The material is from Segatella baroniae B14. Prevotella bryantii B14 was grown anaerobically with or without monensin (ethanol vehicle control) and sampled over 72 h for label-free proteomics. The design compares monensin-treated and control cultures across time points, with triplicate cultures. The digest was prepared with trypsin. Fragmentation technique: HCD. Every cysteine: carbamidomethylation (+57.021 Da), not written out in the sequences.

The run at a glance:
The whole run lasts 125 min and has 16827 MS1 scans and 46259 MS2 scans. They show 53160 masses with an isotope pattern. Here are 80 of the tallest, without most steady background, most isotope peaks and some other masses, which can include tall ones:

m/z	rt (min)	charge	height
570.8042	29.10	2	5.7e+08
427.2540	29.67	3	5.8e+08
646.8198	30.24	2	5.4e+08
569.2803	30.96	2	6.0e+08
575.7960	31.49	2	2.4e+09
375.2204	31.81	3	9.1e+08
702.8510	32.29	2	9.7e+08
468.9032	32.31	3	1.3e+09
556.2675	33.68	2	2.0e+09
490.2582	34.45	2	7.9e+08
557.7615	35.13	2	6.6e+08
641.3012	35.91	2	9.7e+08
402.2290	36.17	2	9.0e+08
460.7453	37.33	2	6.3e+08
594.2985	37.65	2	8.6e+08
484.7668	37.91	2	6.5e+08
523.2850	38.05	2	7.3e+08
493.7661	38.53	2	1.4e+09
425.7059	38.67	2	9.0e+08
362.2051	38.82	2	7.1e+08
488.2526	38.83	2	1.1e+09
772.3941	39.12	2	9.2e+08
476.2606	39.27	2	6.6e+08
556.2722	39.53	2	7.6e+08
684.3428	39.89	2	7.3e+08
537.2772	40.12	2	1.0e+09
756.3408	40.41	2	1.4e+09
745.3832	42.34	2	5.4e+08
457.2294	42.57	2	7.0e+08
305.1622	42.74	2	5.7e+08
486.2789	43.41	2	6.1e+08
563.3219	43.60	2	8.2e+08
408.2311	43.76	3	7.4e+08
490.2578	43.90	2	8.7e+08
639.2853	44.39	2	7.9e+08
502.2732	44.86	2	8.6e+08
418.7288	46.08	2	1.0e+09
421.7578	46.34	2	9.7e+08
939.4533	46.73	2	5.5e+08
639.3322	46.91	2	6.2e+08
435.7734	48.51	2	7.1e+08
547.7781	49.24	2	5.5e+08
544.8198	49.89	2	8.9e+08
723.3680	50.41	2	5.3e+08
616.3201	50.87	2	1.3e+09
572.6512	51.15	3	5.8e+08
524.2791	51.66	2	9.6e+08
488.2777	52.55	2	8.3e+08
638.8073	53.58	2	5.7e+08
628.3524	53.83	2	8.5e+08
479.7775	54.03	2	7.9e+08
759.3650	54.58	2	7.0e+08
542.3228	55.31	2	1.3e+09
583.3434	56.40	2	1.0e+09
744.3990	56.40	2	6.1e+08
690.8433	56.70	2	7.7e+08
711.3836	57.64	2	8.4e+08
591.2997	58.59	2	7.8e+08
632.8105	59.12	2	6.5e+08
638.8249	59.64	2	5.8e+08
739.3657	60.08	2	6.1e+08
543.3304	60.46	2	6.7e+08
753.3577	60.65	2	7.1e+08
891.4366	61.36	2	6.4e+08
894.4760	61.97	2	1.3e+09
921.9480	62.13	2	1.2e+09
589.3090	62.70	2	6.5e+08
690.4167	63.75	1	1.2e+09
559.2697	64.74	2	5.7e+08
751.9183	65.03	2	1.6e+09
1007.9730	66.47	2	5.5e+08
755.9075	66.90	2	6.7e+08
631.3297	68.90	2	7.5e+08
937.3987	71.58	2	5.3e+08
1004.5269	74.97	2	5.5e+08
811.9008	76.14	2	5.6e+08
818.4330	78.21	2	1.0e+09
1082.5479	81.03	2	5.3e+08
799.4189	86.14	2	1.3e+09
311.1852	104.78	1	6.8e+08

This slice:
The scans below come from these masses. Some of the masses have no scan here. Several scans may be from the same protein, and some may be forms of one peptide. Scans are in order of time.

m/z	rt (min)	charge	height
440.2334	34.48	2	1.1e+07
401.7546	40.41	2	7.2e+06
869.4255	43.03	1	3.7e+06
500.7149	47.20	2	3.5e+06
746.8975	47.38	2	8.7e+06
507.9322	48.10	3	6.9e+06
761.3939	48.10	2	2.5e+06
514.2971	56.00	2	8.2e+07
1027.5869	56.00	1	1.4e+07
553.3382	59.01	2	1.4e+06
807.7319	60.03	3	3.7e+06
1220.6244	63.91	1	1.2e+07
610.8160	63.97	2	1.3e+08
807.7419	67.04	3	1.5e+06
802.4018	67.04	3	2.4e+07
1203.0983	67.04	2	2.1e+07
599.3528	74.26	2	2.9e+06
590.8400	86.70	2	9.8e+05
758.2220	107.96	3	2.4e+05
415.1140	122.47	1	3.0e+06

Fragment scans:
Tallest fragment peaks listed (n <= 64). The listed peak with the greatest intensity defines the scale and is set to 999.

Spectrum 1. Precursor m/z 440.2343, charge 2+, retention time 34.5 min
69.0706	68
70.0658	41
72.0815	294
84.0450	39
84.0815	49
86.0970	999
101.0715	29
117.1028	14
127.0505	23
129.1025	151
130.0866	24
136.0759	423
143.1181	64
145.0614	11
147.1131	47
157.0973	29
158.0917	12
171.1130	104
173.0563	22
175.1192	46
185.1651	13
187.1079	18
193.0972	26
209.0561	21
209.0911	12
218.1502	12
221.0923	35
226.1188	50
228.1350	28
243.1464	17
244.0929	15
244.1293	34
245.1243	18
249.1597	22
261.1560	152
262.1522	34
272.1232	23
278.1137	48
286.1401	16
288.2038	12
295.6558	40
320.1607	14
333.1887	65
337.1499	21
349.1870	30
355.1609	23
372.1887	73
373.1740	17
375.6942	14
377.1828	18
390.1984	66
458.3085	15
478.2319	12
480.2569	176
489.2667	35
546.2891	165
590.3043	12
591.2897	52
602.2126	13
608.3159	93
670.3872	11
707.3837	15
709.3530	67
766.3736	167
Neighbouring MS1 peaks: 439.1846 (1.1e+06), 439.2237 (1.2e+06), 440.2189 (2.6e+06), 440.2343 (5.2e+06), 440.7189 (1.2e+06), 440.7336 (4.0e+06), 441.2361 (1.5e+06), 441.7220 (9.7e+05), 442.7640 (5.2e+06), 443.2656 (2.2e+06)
Interpretation: IGYGVENK - strong, 90%
Protein: TonB-dependent receptor domain protein (PBR_1380, D8DSX8, Segatella baroniae)
Peak labels:
86.0970: L/I immonium
136.0759: Y immonium
72.0815: V immonium
766.3736: y_7
546.2891: y_5
261.1560: y_2
129.1025: y_1-H2O
171.1130: b_2
372.1887: y_3-H2O
709.3530: y_6
390.1984: y_3
143.1181: a_2
84.0815: K-NH3 immonium
278.1137: int(GYG)
147.1131: y_1
84.0450: E-H2O immonium
489.2667: y_4
221.0923: int(GY)
244.1293: y_2-NH3
157.0973: int(GV)
193.0972: int(GY-CO)
130.0866: y_1-NH3
377.1828: int(GYGV)
373.1740: y_3-NH3
243.1464: y_2-H2O
286.1401: int(GVE)
244.0929: int(EN)
320.1607: int(YGV)
Another precursor seems to contribute: GDVQFASR (2+), giving b_2 173.0563, y_1 175.1192, y_2 262.1522, b_3 272.1232, y_3 333.1887, y_4 480.2569, y_5 608.3159, y_6 707.3837

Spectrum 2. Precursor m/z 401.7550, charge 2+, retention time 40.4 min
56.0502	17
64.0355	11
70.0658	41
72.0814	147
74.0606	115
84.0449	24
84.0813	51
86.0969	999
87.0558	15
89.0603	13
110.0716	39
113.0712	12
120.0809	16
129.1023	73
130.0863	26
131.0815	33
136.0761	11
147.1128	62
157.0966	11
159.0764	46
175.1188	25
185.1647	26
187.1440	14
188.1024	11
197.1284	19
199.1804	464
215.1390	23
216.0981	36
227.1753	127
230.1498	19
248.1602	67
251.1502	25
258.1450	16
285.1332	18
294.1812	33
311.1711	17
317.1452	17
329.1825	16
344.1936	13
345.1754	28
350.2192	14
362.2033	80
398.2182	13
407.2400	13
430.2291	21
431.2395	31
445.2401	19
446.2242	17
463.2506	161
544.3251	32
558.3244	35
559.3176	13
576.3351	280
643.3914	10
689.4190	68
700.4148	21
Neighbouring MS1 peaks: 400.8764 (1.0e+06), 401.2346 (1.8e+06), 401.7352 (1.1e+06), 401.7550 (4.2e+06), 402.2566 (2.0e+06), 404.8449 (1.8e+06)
Interpretation: LLITNTK - very strong, 99%
Protein: TonB-dependent receptor domain protein (PBR_1380, D8DSX8, Segatella baroniae)
Peak labels:
86.0969: L/I immonium
199.1804: a_2
576.3351: y_5
463.2506: y_4
227.1753: b_2
74.0606: T immonium
362.2033: y_3
129.1023: y_1-H2O
689.4190: y_6
248.1602: y_2
147.1128: y_1
84.0813: K-NH3 immonium
216.0981: int(TN)
558.3244: y_5-H2O
345.1754: y_3-NH3
130.0863: y_1-NH3
215.1390: int(IT)
430.2291: int(ITNT)
197.1284: int(IT-H2O)
445.2401: y_4-H2O
230.1498: y_2-H2O
446.2242: y_4-NH3
317.1452: int(TNT)
311.1711: int(ITN-H2O)
329.1825: int(ITN)
87.0558: N immonium
187.1440: int(IT-CO)
344.1936: y_3-H2O
188.1024: int(TN-CO)
Another precursor seems to contribute: TGVLHFK (2+), giving b_2 159.0764, b_3 258.1450, y_2 294.1812, y_3 431.2395, y_4 544.3251, y_5 643.3914, y_6 700.4148

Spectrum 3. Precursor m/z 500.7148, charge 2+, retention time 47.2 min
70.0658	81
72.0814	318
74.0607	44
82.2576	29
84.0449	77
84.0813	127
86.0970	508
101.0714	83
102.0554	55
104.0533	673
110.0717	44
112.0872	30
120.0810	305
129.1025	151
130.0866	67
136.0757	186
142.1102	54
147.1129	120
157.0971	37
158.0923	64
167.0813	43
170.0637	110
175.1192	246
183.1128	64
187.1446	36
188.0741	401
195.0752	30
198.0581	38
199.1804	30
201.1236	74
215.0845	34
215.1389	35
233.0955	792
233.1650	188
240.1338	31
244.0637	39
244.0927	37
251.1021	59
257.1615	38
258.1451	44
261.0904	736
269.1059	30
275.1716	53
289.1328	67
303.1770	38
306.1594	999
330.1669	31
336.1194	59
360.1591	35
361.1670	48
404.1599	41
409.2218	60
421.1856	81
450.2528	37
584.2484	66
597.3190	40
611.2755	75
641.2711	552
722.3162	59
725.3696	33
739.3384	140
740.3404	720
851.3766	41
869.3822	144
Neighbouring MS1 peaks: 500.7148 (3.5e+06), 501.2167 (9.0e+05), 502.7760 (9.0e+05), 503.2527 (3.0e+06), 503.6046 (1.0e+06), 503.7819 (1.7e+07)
Interpretation: MEVGYDMR - very strong, 99%
Protein: TonB-dependent receptor domain protein (PBR_1380, D8DSX8, Segatella baroniae)
Peak labels:
306.1594: y_2
233.0955: a_2
261.0904: b_2
740.3404: y_6
104.0533: M immonium
641.2711: y_5
72.0814: V immonium
175.1192: y_1
136.0757: Y immonium
129.1025: int(VG-CO)
869.3822: y_7
421.1856: y_3
84.0449: E-H2O immonium
289.1328: y_2-NH3
584.2484: y_4
158.0923: y_1-NH3
336.1194: int(GYD)
102.0554: E immonium
404.1599: y_3-NH3
851.3766: y_7-H2O
157.0971: int(VG)
360.1591: b_3
112.0872: R-NH3 immonium

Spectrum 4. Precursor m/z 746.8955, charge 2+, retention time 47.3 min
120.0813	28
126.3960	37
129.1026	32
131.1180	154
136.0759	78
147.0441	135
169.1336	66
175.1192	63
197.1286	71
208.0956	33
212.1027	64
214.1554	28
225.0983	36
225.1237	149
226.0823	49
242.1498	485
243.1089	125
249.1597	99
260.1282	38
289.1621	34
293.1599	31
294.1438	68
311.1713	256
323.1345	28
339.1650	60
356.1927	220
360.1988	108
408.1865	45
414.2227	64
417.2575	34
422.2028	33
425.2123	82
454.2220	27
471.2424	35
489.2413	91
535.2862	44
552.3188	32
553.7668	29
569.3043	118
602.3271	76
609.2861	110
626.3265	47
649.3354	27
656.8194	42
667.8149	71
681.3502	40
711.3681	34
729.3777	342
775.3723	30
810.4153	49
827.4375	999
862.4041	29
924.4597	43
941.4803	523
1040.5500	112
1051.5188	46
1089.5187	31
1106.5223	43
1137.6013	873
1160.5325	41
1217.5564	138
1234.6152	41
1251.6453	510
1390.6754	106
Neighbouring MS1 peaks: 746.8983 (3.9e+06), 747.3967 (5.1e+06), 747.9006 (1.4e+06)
Interpretation: IQNPVNPQLEANR - very strong, 99%
Protein: TonB-dependent receptor domain protein (PBR_1380, D8DSX8, Segatella baroniae)
Peak labels:
827.4375: y_7
1137.6013: y_10
941.4803: y_8
1251.6453: y_11
242.1498: b_2
311.1713: int(NPV)
356.1927: b_3
225.1237: b_2-NH3
243.1089: int(QN)
569.3043: y_10²⁺
1040.5500: y_9
360.1988: y_3
489.2413: y_4
425.2123: int(NPVN)
602.3271: y_5
197.1286: int(PV)
169.1336: int(PV-CO)
212.1027: int(NP)
414.2227: y_7²⁺
175.1192: y_1
339.1650: b_3-NH3
810.4153: y_7-NH3
626.3265: y_11²⁺
535.2862: b_5-NH3
924.4597: y_8-NH3
1234.6152: y_11-NH3
681.3502: y_12-H2O²⁺
471.2424: y_8²⁺
289.1621: y_2
552.3188: b_5
214.1554: a_2
649.3354: b_6-NH3

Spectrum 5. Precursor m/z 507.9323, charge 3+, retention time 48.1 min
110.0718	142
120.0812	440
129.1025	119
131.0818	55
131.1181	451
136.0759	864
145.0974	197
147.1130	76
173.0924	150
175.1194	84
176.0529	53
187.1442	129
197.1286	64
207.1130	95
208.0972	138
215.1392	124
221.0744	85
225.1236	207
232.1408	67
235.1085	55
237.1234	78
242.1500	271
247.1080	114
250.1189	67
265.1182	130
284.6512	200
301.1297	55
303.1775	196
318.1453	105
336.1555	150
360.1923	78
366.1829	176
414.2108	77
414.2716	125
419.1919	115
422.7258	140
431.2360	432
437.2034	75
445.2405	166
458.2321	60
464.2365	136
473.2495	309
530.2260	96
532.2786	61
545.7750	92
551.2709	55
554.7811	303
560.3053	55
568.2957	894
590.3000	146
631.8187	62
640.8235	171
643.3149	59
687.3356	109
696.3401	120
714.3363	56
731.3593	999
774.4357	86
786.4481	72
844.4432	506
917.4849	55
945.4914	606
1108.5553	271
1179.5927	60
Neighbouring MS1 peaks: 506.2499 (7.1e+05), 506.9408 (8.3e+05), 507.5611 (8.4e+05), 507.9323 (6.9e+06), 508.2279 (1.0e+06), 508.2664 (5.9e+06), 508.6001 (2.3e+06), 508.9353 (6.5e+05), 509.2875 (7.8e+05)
Interpretation: LQTAYTLYHQAGR - very strong, 99%
Protein: TonB-dependent receptor domain protein (PBR_1380, D8DSX8, Segatella baroniae)
Peak labels:
731.3593: y_6
568.2957: y_5
136.0759: Y immonium
945.4914: y_8
844.4432: y_7
431.2360: y_4
473.2495: y_8²⁺
554.7811: y_9²⁺
242.1500: b_2
1108.5553: y_9
225.1236: b_2-NH3
284.6512: y_5²⁺
145.0974: int(TA-CO)
303.1775: y_3
366.1829: y_6²⁺
640.8235: y_11²⁺
173.0924: int(TA)
336.1555: int(TAY)
590.3000: y_10²⁺
110.0718: H immonium
422.7258: y_7²⁺
265.1182: int(YT)
187.1442: int(TL-CO)
215.1392: int(TL)
696.3401: y_12-NH3²⁺
247.1080: int(YT-H2O)
318.1453: int(TAY-H2O)
207.1130: int(AY-CO)
545.7750: y_9-H2O²⁺
175.1194: y_1
237.1234: int(YT-CO)
414.2108: y_4-NH3
437.2034: int(TAYT)
232.1408: y_2
197.1286: int(TL-H2O)
631.8187: y_11-H2O²⁺
1179.5927: y_10
714.3363: y_6-NH3
301.1297: int(YH)
551.2709: y_5-NH3
235.1085: int(AY)

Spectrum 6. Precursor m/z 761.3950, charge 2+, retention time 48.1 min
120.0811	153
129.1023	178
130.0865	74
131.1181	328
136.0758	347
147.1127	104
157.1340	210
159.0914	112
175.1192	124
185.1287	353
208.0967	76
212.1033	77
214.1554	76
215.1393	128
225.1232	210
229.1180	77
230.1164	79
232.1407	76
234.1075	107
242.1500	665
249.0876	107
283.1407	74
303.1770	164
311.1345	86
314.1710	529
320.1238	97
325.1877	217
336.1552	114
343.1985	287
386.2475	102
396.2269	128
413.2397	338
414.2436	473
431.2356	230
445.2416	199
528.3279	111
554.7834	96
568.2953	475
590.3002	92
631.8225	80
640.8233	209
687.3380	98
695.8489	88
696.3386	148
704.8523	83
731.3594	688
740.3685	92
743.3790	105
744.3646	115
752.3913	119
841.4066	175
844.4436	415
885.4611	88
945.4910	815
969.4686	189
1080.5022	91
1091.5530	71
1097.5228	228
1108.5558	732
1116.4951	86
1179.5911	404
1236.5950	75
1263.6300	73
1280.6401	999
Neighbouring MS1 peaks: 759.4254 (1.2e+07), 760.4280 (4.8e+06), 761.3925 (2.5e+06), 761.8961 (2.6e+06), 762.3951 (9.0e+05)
The same neutral mass as scan 5, in a different charge state and at about the same time. Shared peaks include that scan's y_6, y_7, y_8, y_9, y_9²⁺, y_10, y_10²⁺ and y_11²⁺.
Interpretation: LQTAYTLYHQAGR - very strong, 99%
Protein: TonB-dependent receptor domain protein (PBR_1380, D8DSX8, Segatella baroniae)
Peak labels:
1280.6401: y_11
945.4910: y_8
1108.5558: y_9
731.3594: y_6
242.1500: b_2
568.2953: y_5
844.4436: y_7
1179.5911: y_10
136.0758: Y immonium
343.1985: b_3
431.2356: y_4
325.1877: b_3-H2O
225.1232: b_2-NH3
640.8233: y_11²⁺
303.1770: y_3
696.3386: y_12-NH3²⁺
396.2269: b_4-H2O
215.1393: int(TL)
175.1192: y_1
752.3913: p-H2O²⁺
336.1552: int(TAY)
554.7834: y_9²⁺
590.3002: y_10²⁺
695.8489: y_12-H2O²⁺
704.8523: y_12²⁺
631.8225: y_11-H2O²⁺
214.1554: a_2
232.1407: y_2
1091.5530: b_9

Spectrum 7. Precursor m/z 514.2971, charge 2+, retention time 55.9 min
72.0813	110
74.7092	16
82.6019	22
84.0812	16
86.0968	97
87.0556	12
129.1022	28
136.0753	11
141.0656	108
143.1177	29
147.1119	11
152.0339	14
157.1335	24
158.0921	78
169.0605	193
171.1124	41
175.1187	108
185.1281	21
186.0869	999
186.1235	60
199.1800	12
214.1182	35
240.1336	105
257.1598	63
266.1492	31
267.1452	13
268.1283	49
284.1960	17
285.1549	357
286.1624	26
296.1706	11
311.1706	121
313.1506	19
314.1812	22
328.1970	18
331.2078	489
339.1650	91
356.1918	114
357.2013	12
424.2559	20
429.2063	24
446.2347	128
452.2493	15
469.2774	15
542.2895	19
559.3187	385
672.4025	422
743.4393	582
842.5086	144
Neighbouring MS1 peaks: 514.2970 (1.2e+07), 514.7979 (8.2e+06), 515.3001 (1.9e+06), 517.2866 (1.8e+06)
Interpretation: ANVAILDGVR - very strong, 99%
Protein: Ribosome-recycling factor (frr, D8DZX2, Segatella baroniae)
Peak labels:
186.0869: b_2
743.4393: y_7
331.2078: y_3
672.4025: y_6
559.3187: y_5
285.1549: b_3
169.0605: b_2-NH3
842.5086: y_8
446.2347: y_4
356.1918: b_4
72.0813: V immonium
175.1187: y_1
86.0968: L/I immonium
339.1650: b_4-NH3
158.0921: a_2
257.1598: a_3
186.1235: int(NV-CO)
268.1283: b_3-NH3
171.1124: int(VA)
214.1182: int(NV)
143.1177: int(VA-CO)
157.1335: int(AI-CO)
429.2063: y_4-NH3
314.1812: y_3-NH3
185.1281: int(AI)
542.2895: y_5-NH3
328.1970: a_4
284.1960: int(VAI)
452.2493: b_5-NH3
469.2774: b_5
267.1452: b_3-H2O
87.0556: N immonium

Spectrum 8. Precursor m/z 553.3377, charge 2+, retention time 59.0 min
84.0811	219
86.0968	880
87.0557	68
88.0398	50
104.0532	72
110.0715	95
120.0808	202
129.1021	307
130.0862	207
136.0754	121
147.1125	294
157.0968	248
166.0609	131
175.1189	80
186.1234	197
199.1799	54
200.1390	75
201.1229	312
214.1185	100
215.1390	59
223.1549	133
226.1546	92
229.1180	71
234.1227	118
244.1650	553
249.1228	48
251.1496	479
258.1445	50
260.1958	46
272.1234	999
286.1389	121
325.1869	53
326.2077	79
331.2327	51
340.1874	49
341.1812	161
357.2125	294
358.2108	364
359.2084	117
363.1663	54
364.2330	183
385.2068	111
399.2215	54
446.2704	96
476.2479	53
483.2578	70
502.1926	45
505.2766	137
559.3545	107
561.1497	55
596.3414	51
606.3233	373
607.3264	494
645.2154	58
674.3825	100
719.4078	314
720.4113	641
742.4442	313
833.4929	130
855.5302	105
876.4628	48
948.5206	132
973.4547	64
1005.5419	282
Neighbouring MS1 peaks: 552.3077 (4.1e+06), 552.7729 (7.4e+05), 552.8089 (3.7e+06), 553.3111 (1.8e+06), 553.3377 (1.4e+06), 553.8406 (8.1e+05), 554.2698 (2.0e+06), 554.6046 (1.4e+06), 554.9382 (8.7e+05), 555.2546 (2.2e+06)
Interpretation: IHIPNISAIK - very strong, 99%
Protein: TonB-dependent receptor domain protein (PBR_1380, D8DSX8, Segatella baroniae)
Peak labels:
86.0968: L/I immonium
251.1496: b_2
742.4442: y_7
129.1021: y_1-H2O
147.1125: y_1
84.0811: K-NH3 immonium
130.0862: y_1-NH3
364.2330: b_3
223.1549: a_2
855.5302: y_8
110.0715: H immonium
483.2578: int(PNISA)
87.0557: N immonium
325.1869: int(IPN)
596.3414: int(PNISAI)
331.2327: y_3
260.1958: y_2
Another precursor seems to contribute: VGDIITFNPK (2+), giving b_2 157.0968, y_2 244.1650, b_3 272.1234, b_4 385.2068, y_4 505.2766, y_5 606.3233, y_6 719.4078

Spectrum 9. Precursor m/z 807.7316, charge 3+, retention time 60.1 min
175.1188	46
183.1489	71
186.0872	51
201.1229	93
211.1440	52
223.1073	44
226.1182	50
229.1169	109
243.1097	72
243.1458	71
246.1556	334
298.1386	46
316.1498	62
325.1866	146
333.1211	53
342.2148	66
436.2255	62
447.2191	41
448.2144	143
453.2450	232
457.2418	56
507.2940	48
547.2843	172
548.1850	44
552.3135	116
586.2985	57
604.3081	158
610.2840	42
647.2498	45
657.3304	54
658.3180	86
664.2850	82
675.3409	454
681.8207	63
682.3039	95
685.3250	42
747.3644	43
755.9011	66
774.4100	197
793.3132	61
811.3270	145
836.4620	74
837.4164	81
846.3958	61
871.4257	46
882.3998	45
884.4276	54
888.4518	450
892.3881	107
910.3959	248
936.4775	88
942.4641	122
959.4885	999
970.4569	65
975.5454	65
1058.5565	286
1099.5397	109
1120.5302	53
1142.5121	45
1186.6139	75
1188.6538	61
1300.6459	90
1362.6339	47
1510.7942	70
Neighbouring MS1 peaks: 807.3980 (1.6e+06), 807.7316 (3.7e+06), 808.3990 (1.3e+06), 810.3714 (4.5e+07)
Interpretation: VESYGQM(+15.99)VPLNQVANVQVSDAR picked at isotope +1 - very strong, 99%
Protein: Ribosome-recycling factor (frr, D8DZX2, Segatella baroniae)
Peak labels:
959.4885: y_9
675.3409: y_6
888.4518: y_8
246.1556: y_2
1058.5565: y_10
910.3959: b_8
453.2450: int(PLNQ)
774.4100: y_7
547.2843: y_5
325.1866: int(PLN)
811.3270: b_7
448.2144: y_4
942.4641: y_9-NH3
552.3135: int(PLNQV)
229.1169: b_2
892.3881: b_8-H2O
201.1229: a_2
658.3180: y_6-NH3
1186.6139: y_11
243.1097: int(NQ)
183.1489: int(PL-CO)
1510.7942: y_14
755.9011: y_14²⁺
316.1498: b_3
793.3132: b_7-H2O
846.3958: b_8-CH4SO
657.3304: y_6-H2O
1120.5302: b_10
333.1211: int(GQM(+15.99))
211.1440: int(PL)
186.0872: int(GQ)
1362.6339: b_12
175.1188: y_1
298.1386: b_3-H2O
871.4257: y_8-NH3
882.3998: a_8

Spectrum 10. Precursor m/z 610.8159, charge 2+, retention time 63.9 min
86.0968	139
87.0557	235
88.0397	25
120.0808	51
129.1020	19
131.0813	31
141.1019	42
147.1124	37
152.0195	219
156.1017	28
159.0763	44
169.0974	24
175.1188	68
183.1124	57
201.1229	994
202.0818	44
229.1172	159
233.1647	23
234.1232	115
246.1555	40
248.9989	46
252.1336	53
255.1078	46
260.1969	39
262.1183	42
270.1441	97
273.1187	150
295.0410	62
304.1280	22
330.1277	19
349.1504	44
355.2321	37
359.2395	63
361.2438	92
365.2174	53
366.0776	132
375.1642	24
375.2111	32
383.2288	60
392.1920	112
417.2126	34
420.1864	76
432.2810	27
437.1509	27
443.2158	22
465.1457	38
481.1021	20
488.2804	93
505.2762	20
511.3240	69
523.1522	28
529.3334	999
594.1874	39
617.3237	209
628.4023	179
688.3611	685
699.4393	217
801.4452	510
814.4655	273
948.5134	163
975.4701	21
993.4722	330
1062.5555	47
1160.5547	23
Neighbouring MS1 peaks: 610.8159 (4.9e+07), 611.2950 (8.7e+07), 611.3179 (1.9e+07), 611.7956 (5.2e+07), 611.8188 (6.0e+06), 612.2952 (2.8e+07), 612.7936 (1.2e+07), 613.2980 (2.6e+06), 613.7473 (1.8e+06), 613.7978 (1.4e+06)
Interpretation: ASNFLAEELAR - very strong, 99%
Protein: Ribosome-recycling factor (frr, D8DZX2, Segatella baroniae)
Peak labels:
688.3611: y_6
801.4452: y_7
87.0557: N immonium
617.3237: y_5
948.5134: y_8
273.1187: b_3
86.0968: L/I immonium
392.1920: a_4
488.2804: y_4
420.1864: b_4
175.1188: y_1
359.2395: y_3
120.0808: F immonium
1062.5555: y_9
255.1078: b_3-H2O
159.0763: b_2
349.1504: int(SNF)
246.1555: y_2
131.0813: a_2
443.2158: int(LAEE)
975.4701: b_9
330.1277: int(AEE)

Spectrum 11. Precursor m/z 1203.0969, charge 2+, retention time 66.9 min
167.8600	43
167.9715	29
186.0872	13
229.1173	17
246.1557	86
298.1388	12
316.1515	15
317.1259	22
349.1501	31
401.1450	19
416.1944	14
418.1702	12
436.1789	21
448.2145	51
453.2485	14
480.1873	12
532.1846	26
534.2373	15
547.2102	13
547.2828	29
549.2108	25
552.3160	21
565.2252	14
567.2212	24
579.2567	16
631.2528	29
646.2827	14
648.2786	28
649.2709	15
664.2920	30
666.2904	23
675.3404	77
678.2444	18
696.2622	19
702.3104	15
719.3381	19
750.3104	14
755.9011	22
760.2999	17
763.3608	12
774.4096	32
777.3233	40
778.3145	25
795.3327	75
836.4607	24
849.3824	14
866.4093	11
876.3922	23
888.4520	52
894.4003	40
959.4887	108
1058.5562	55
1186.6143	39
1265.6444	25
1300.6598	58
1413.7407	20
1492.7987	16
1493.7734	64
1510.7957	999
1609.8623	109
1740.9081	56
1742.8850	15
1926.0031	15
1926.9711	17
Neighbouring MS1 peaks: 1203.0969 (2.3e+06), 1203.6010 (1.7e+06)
Interpretation: VESYGQMVPLNQVANVQVSDAR picked at isotope +1 - very strong, 99%
Protein: Ribosome-recycling factor (frr, D8DZX2, Segatella baroniae)
Peak labels:
1510.7957: y_14
1609.8623: y_15
959.4887: y_9
246.1557: y_2
675.3404: y_6
795.3327: b_7
1493.7734: y_14-NH3
1300.6598: y_12
1740.9081: y_16
1058.5562: y_10
888.4520: y_8
448.2145: y_4
777.3233: b_7-H2O
894.4003: b_8
1186.6143: y_11
774.4096: y_7
349.1501: int(YGQ)
664.2920: b_6
547.2828: y_5
876.3922: b_8-H2O
317.1259: int(GQM)
755.9011: y_14²⁺
552.3160: int(PLNQV)
436.1789: int(SYGQ)
1413.7407: y_13
229.1173: b_2
316.1515: b_3
453.2485: int(PLNQ)
646.2827: b_6-H2O
416.1944: int(GQMV)
186.0872: int(GQ)
480.1873: int(YGQM)
298.1388: b_3-H2O
866.4093: a_8

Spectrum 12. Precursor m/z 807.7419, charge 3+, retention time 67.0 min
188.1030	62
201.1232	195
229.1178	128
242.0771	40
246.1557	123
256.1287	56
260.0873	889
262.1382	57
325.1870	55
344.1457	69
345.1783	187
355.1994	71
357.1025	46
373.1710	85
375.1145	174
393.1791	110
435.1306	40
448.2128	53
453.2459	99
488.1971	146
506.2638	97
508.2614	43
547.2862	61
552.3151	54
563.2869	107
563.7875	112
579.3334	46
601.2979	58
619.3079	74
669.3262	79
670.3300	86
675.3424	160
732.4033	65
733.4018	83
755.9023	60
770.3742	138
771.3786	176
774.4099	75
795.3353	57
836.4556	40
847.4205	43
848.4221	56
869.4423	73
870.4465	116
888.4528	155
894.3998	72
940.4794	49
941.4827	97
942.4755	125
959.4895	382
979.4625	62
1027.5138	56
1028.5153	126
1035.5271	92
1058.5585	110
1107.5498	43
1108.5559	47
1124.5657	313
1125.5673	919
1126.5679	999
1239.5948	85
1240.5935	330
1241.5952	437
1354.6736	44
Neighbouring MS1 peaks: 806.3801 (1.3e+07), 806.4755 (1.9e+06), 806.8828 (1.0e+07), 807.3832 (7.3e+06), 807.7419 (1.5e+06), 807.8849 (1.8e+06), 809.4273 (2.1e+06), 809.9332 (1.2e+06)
Interpretation: VESYGQM(+15.99)VPLNQVANVQVSDAR picked at isotope +1 - moderate, 70%; or VESYGQMVP(+15.99)LNQVANVQVSDAR picked at isotope +1 - very weak, 20%
The peaks do not settle the modification site.
Protein: Ribosome-recycling factor (frr, D8DZX2, Segatella baroniae)
Peak labels, taking the likeliest candidate:
959.4895: y_9
201.1232: a_2
675.3424: y_6
888.4528: y_8
229.1178: b_2
246.1557: y_2
870.4465: y_8-H2O
1058.5585: y_10
453.2459: int(PLNQ)
941.4827: y_9-H2O
373.1710: int(VSDA)
774.4099: y_7
547.2862: y_5
755.9023: y_14²⁺
325.1870: int(PLN)
552.3151: int(PLNQV)
448.2128: y_4

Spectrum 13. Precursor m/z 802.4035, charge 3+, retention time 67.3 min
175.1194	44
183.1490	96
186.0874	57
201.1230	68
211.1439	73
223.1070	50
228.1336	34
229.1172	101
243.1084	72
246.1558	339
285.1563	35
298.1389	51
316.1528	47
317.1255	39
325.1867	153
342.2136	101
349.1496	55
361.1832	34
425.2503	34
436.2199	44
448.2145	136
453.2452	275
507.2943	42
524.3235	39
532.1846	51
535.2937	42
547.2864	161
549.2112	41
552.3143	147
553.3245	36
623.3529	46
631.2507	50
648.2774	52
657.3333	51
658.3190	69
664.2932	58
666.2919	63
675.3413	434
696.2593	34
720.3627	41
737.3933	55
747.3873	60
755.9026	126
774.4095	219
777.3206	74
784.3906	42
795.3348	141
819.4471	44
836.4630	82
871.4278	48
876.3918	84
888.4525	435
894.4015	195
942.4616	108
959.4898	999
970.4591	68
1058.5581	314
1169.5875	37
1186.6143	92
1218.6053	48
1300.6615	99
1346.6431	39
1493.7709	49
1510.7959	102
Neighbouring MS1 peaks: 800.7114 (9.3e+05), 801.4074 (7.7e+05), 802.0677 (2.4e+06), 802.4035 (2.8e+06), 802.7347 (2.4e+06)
Interpretation: VESYGQMVPLNQVANVQVSDAR picked at isotope +1 - very strong, 99%
Protein: Ribosome-recycling factor (frr, D8DZX2, Segatella baroniae)
Peak labels:
959.4898: y_9
888.4525: y_8
675.3413: y_6
246.1558: y_2
1058.5581: y_10
453.2452: int(PLNQ)
774.4095: y_7
894.4015: b_8
547.2864: y_5
325.1867: int(PLN)
552.3143: int(PLNQV)
795.3348: b_7
448.2145: y_4
755.9026: y_14²⁺
942.4616: y_9-NH3
1510.7959: y_14
229.1172: b_2
1300.6615: y_12
183.1490: int(PL-CO)
1186.6143: y_11
876.3918: b_8-H2O
777.3206: b_7-H2O
211.1439: int(PL)
243.1084: int(NQ)
658.3190: y_6-NH3
201.1230: a_2
747.3873: y_14-NH3²⁺
664.2932: b_6
186.0874: int(GQ)
349.1496: int(YGQ)
298.1389: b_3-H2O
657.3333: y_6-H2O
1493.7709: y_14-NH3
871.4278: y_8-NH3
316.1528: b_3
623.3529: int(PLNQVA)
436.2199: y_8-NH3²⁺
175.1194: y_1
1346.6431: b_12
317.1255: int(GQM)
1169.5875: y_11-NH3
285.1563: int(VAN)
361.1832: y_3
228.1336: int(LN)

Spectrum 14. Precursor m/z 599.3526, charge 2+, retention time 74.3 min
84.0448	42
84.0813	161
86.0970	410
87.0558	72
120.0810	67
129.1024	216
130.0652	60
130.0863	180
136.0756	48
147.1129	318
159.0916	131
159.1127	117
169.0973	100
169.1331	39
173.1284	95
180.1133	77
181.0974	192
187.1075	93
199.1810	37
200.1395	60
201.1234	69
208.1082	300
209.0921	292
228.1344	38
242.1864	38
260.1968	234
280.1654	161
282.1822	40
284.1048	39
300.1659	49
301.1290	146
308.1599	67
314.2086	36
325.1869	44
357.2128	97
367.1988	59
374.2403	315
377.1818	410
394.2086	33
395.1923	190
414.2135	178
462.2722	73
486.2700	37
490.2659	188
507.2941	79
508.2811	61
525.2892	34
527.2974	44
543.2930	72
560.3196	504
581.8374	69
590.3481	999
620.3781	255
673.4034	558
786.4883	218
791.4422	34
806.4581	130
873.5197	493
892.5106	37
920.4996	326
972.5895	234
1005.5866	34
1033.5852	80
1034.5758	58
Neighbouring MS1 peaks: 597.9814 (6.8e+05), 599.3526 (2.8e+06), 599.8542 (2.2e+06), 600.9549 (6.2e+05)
Interpretation: QPVSLLWNLK - very strong, 99%
Protein: TonB-dependent receptor domain protein (PBR_1380, D8DSX8, Segatella baroniae)
Peak labels:
590.3481: p-H2O²⁺
673.4034: y_5
560.3196: y_4
873.5197: y_7
86.0970: L/I immonium
920.4996: b_8-H2O
147.1129: y_1
374.2403: y_3
208.1082: b_2-H2O
209.0921: b_2-NH3
620.3781: b_6-H2O
972.5895: y_8
260.1968: y_2
786.4883: y_6
129.1024: y_1-H2O
395.1923: b_4-NH3
130.0863: y_1-NH3
414.2135: int(LWN)
84.0813: K-NH3 immonium
301.1290: int(WN)
159.0916: W immonium
806.4581: b_7-H2O
159.1127: int(VS-CO)
169.0973: int(VS-H2O)
357.2128: y_3-NH3
173.1284: int(SL-CO)
187.1075: int(VS)
1033.5852: b_9-H2O
507.2941: b_5-H2O
543.2930: y_4-NH3
87.0558: N immonium
201.1234: int(SL)
308.1599: b_3-NH3
508.2811: b_5-NH3
200.1395: int(NL-CO)
1034.5758: b_9-NH3
325.1869: b_3
527.2974: int(LLWN)
84.0448: Q-NH3 immonium
242.1864: y_2-H2O
228.1344: int(NL)
314.2086: int(SLL)
394.2086: b_4-H2O

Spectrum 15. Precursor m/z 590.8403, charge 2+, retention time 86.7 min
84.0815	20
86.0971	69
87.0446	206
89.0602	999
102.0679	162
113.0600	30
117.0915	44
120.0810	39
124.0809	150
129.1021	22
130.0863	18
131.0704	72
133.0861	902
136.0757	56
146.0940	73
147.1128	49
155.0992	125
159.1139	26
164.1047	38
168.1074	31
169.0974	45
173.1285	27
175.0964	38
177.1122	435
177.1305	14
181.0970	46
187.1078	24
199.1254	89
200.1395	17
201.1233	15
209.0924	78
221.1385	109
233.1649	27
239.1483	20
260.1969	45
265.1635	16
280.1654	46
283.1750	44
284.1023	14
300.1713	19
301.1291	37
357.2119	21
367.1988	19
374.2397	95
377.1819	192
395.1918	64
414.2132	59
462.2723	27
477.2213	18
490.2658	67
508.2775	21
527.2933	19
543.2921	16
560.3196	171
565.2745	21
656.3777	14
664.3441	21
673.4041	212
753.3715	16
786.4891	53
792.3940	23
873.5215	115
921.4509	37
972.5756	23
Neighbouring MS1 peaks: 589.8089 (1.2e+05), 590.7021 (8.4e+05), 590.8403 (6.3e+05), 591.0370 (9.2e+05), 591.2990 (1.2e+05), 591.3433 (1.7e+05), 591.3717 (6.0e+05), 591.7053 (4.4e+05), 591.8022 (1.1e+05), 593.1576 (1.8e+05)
Compared with scan 14, the neutral mass is about 17.02 Da lighter. The peaks in common include that scan's y_1, y_2, y_3, y_4, y_5, y_6 and y_7.
Interpretation: (-17.03)-QPVSLLWNLK - very strong, 99%
Protein: TonB-dependent receptor domain protein (PBR_1380, D8DSX8, Segatella baroniae)
Peak labels:
673.4041: y_5
377.1819: b_4-H2O
560.3196: y_4
873.5215: y_7
374.2397: y_3
209.0924: b_2
86.0971: L/I immonium
490.2658: b_5-H2O
395.1918: b_4
414.2132: int(LWN)
786.4891: y_6
147.1128: y_1
280.1654: a_3
181.0970: a_2
260.1969: y_2
129.1021: y_1-H2O
357.2119: y_3-NH3
508.2775: b_5
84.0815: K-NH3 immonium
367.1988: a_4
130.0863: y_1-NH3
543.2921: y_4-NH3
656.3777: y_5-NH3

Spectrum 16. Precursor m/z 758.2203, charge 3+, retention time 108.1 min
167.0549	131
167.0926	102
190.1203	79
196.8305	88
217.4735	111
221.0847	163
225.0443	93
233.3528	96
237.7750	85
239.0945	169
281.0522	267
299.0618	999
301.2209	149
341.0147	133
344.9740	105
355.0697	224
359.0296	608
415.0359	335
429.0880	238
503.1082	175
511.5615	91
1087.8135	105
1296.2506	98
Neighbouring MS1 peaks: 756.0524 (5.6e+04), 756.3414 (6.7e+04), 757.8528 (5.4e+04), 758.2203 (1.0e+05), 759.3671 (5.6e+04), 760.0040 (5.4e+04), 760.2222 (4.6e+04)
Interpretation: no confident match

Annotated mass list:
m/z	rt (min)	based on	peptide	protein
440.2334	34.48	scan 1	IGYGVENK	TonB-dependent receptor domain protein (D8DSX8)
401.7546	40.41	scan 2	LLITNTK	TonB-dependent receptor domain protein (D8DSX8)
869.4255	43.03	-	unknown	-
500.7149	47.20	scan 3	MEVGYDMR	TonB-dependent receptor domain protein (D8DSX8)
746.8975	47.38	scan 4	IQNPVNPQLEANR	TonB-dependent receptor domain protein (D8DSX8)
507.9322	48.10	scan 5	LQTAYTLYHQAGR	TonB-dependent receptor domain protein (D8DSX8)
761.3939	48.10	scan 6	LQTAYTLYHQAGR	TonB-dependent receptor domain protein (D8DSX8)
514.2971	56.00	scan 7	ANVAILDGVR	frr
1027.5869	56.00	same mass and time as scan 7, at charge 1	ANVAILDGVR	frr
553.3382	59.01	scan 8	IHIPNISAIK	TonB-dependent receptor domain protein (D8DSX8)
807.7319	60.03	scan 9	VESYGQM(+15.99)VPLNQVANVQVSDAR picked at isotope +1	frr
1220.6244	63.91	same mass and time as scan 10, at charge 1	ASNFLAEELAR	frr
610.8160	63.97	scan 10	ASNFLAEELAR	frr
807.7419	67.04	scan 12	VESYGQM(+15.99)VPLNQVANVQVSDAR picked at isotope +1 (site uncertain)	frr
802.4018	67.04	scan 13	VESYGQMVPLNQVANVQVSDAR picked at isotope +1	frr
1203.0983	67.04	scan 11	VESYGQMVPLNQVANVQVSDAR picked at isotope +1	frr
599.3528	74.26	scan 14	QPVSLLWNLK	TonB-dependent receptor domain protein (D8DSX8)
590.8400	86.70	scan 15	(-17.03)-QPVSLLWNLK	TonB-dependent receptor domain protein (D8DSX8)
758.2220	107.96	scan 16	unknown	-
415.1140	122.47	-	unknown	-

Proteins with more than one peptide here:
- Scans 1, 2, 3, 4, 5, 6, 8, 14 and 15: 7 peptides of TonB-dependent receptor domain protein (PBR_1380, D8DSX8, Segatella baroniae). These scans cover residues 550-562, 571-578, 608-627, 631-638, 716-725 and 852-861 of its 910 residues.
- Scans 7, 9, 10, 11, 12 and 13: 3 peptides of Ribosome-recycling factor (frr, D8DZX2, Segatella baroniae). These scans cover residues 18-28 and 34-65 of its 186 residues.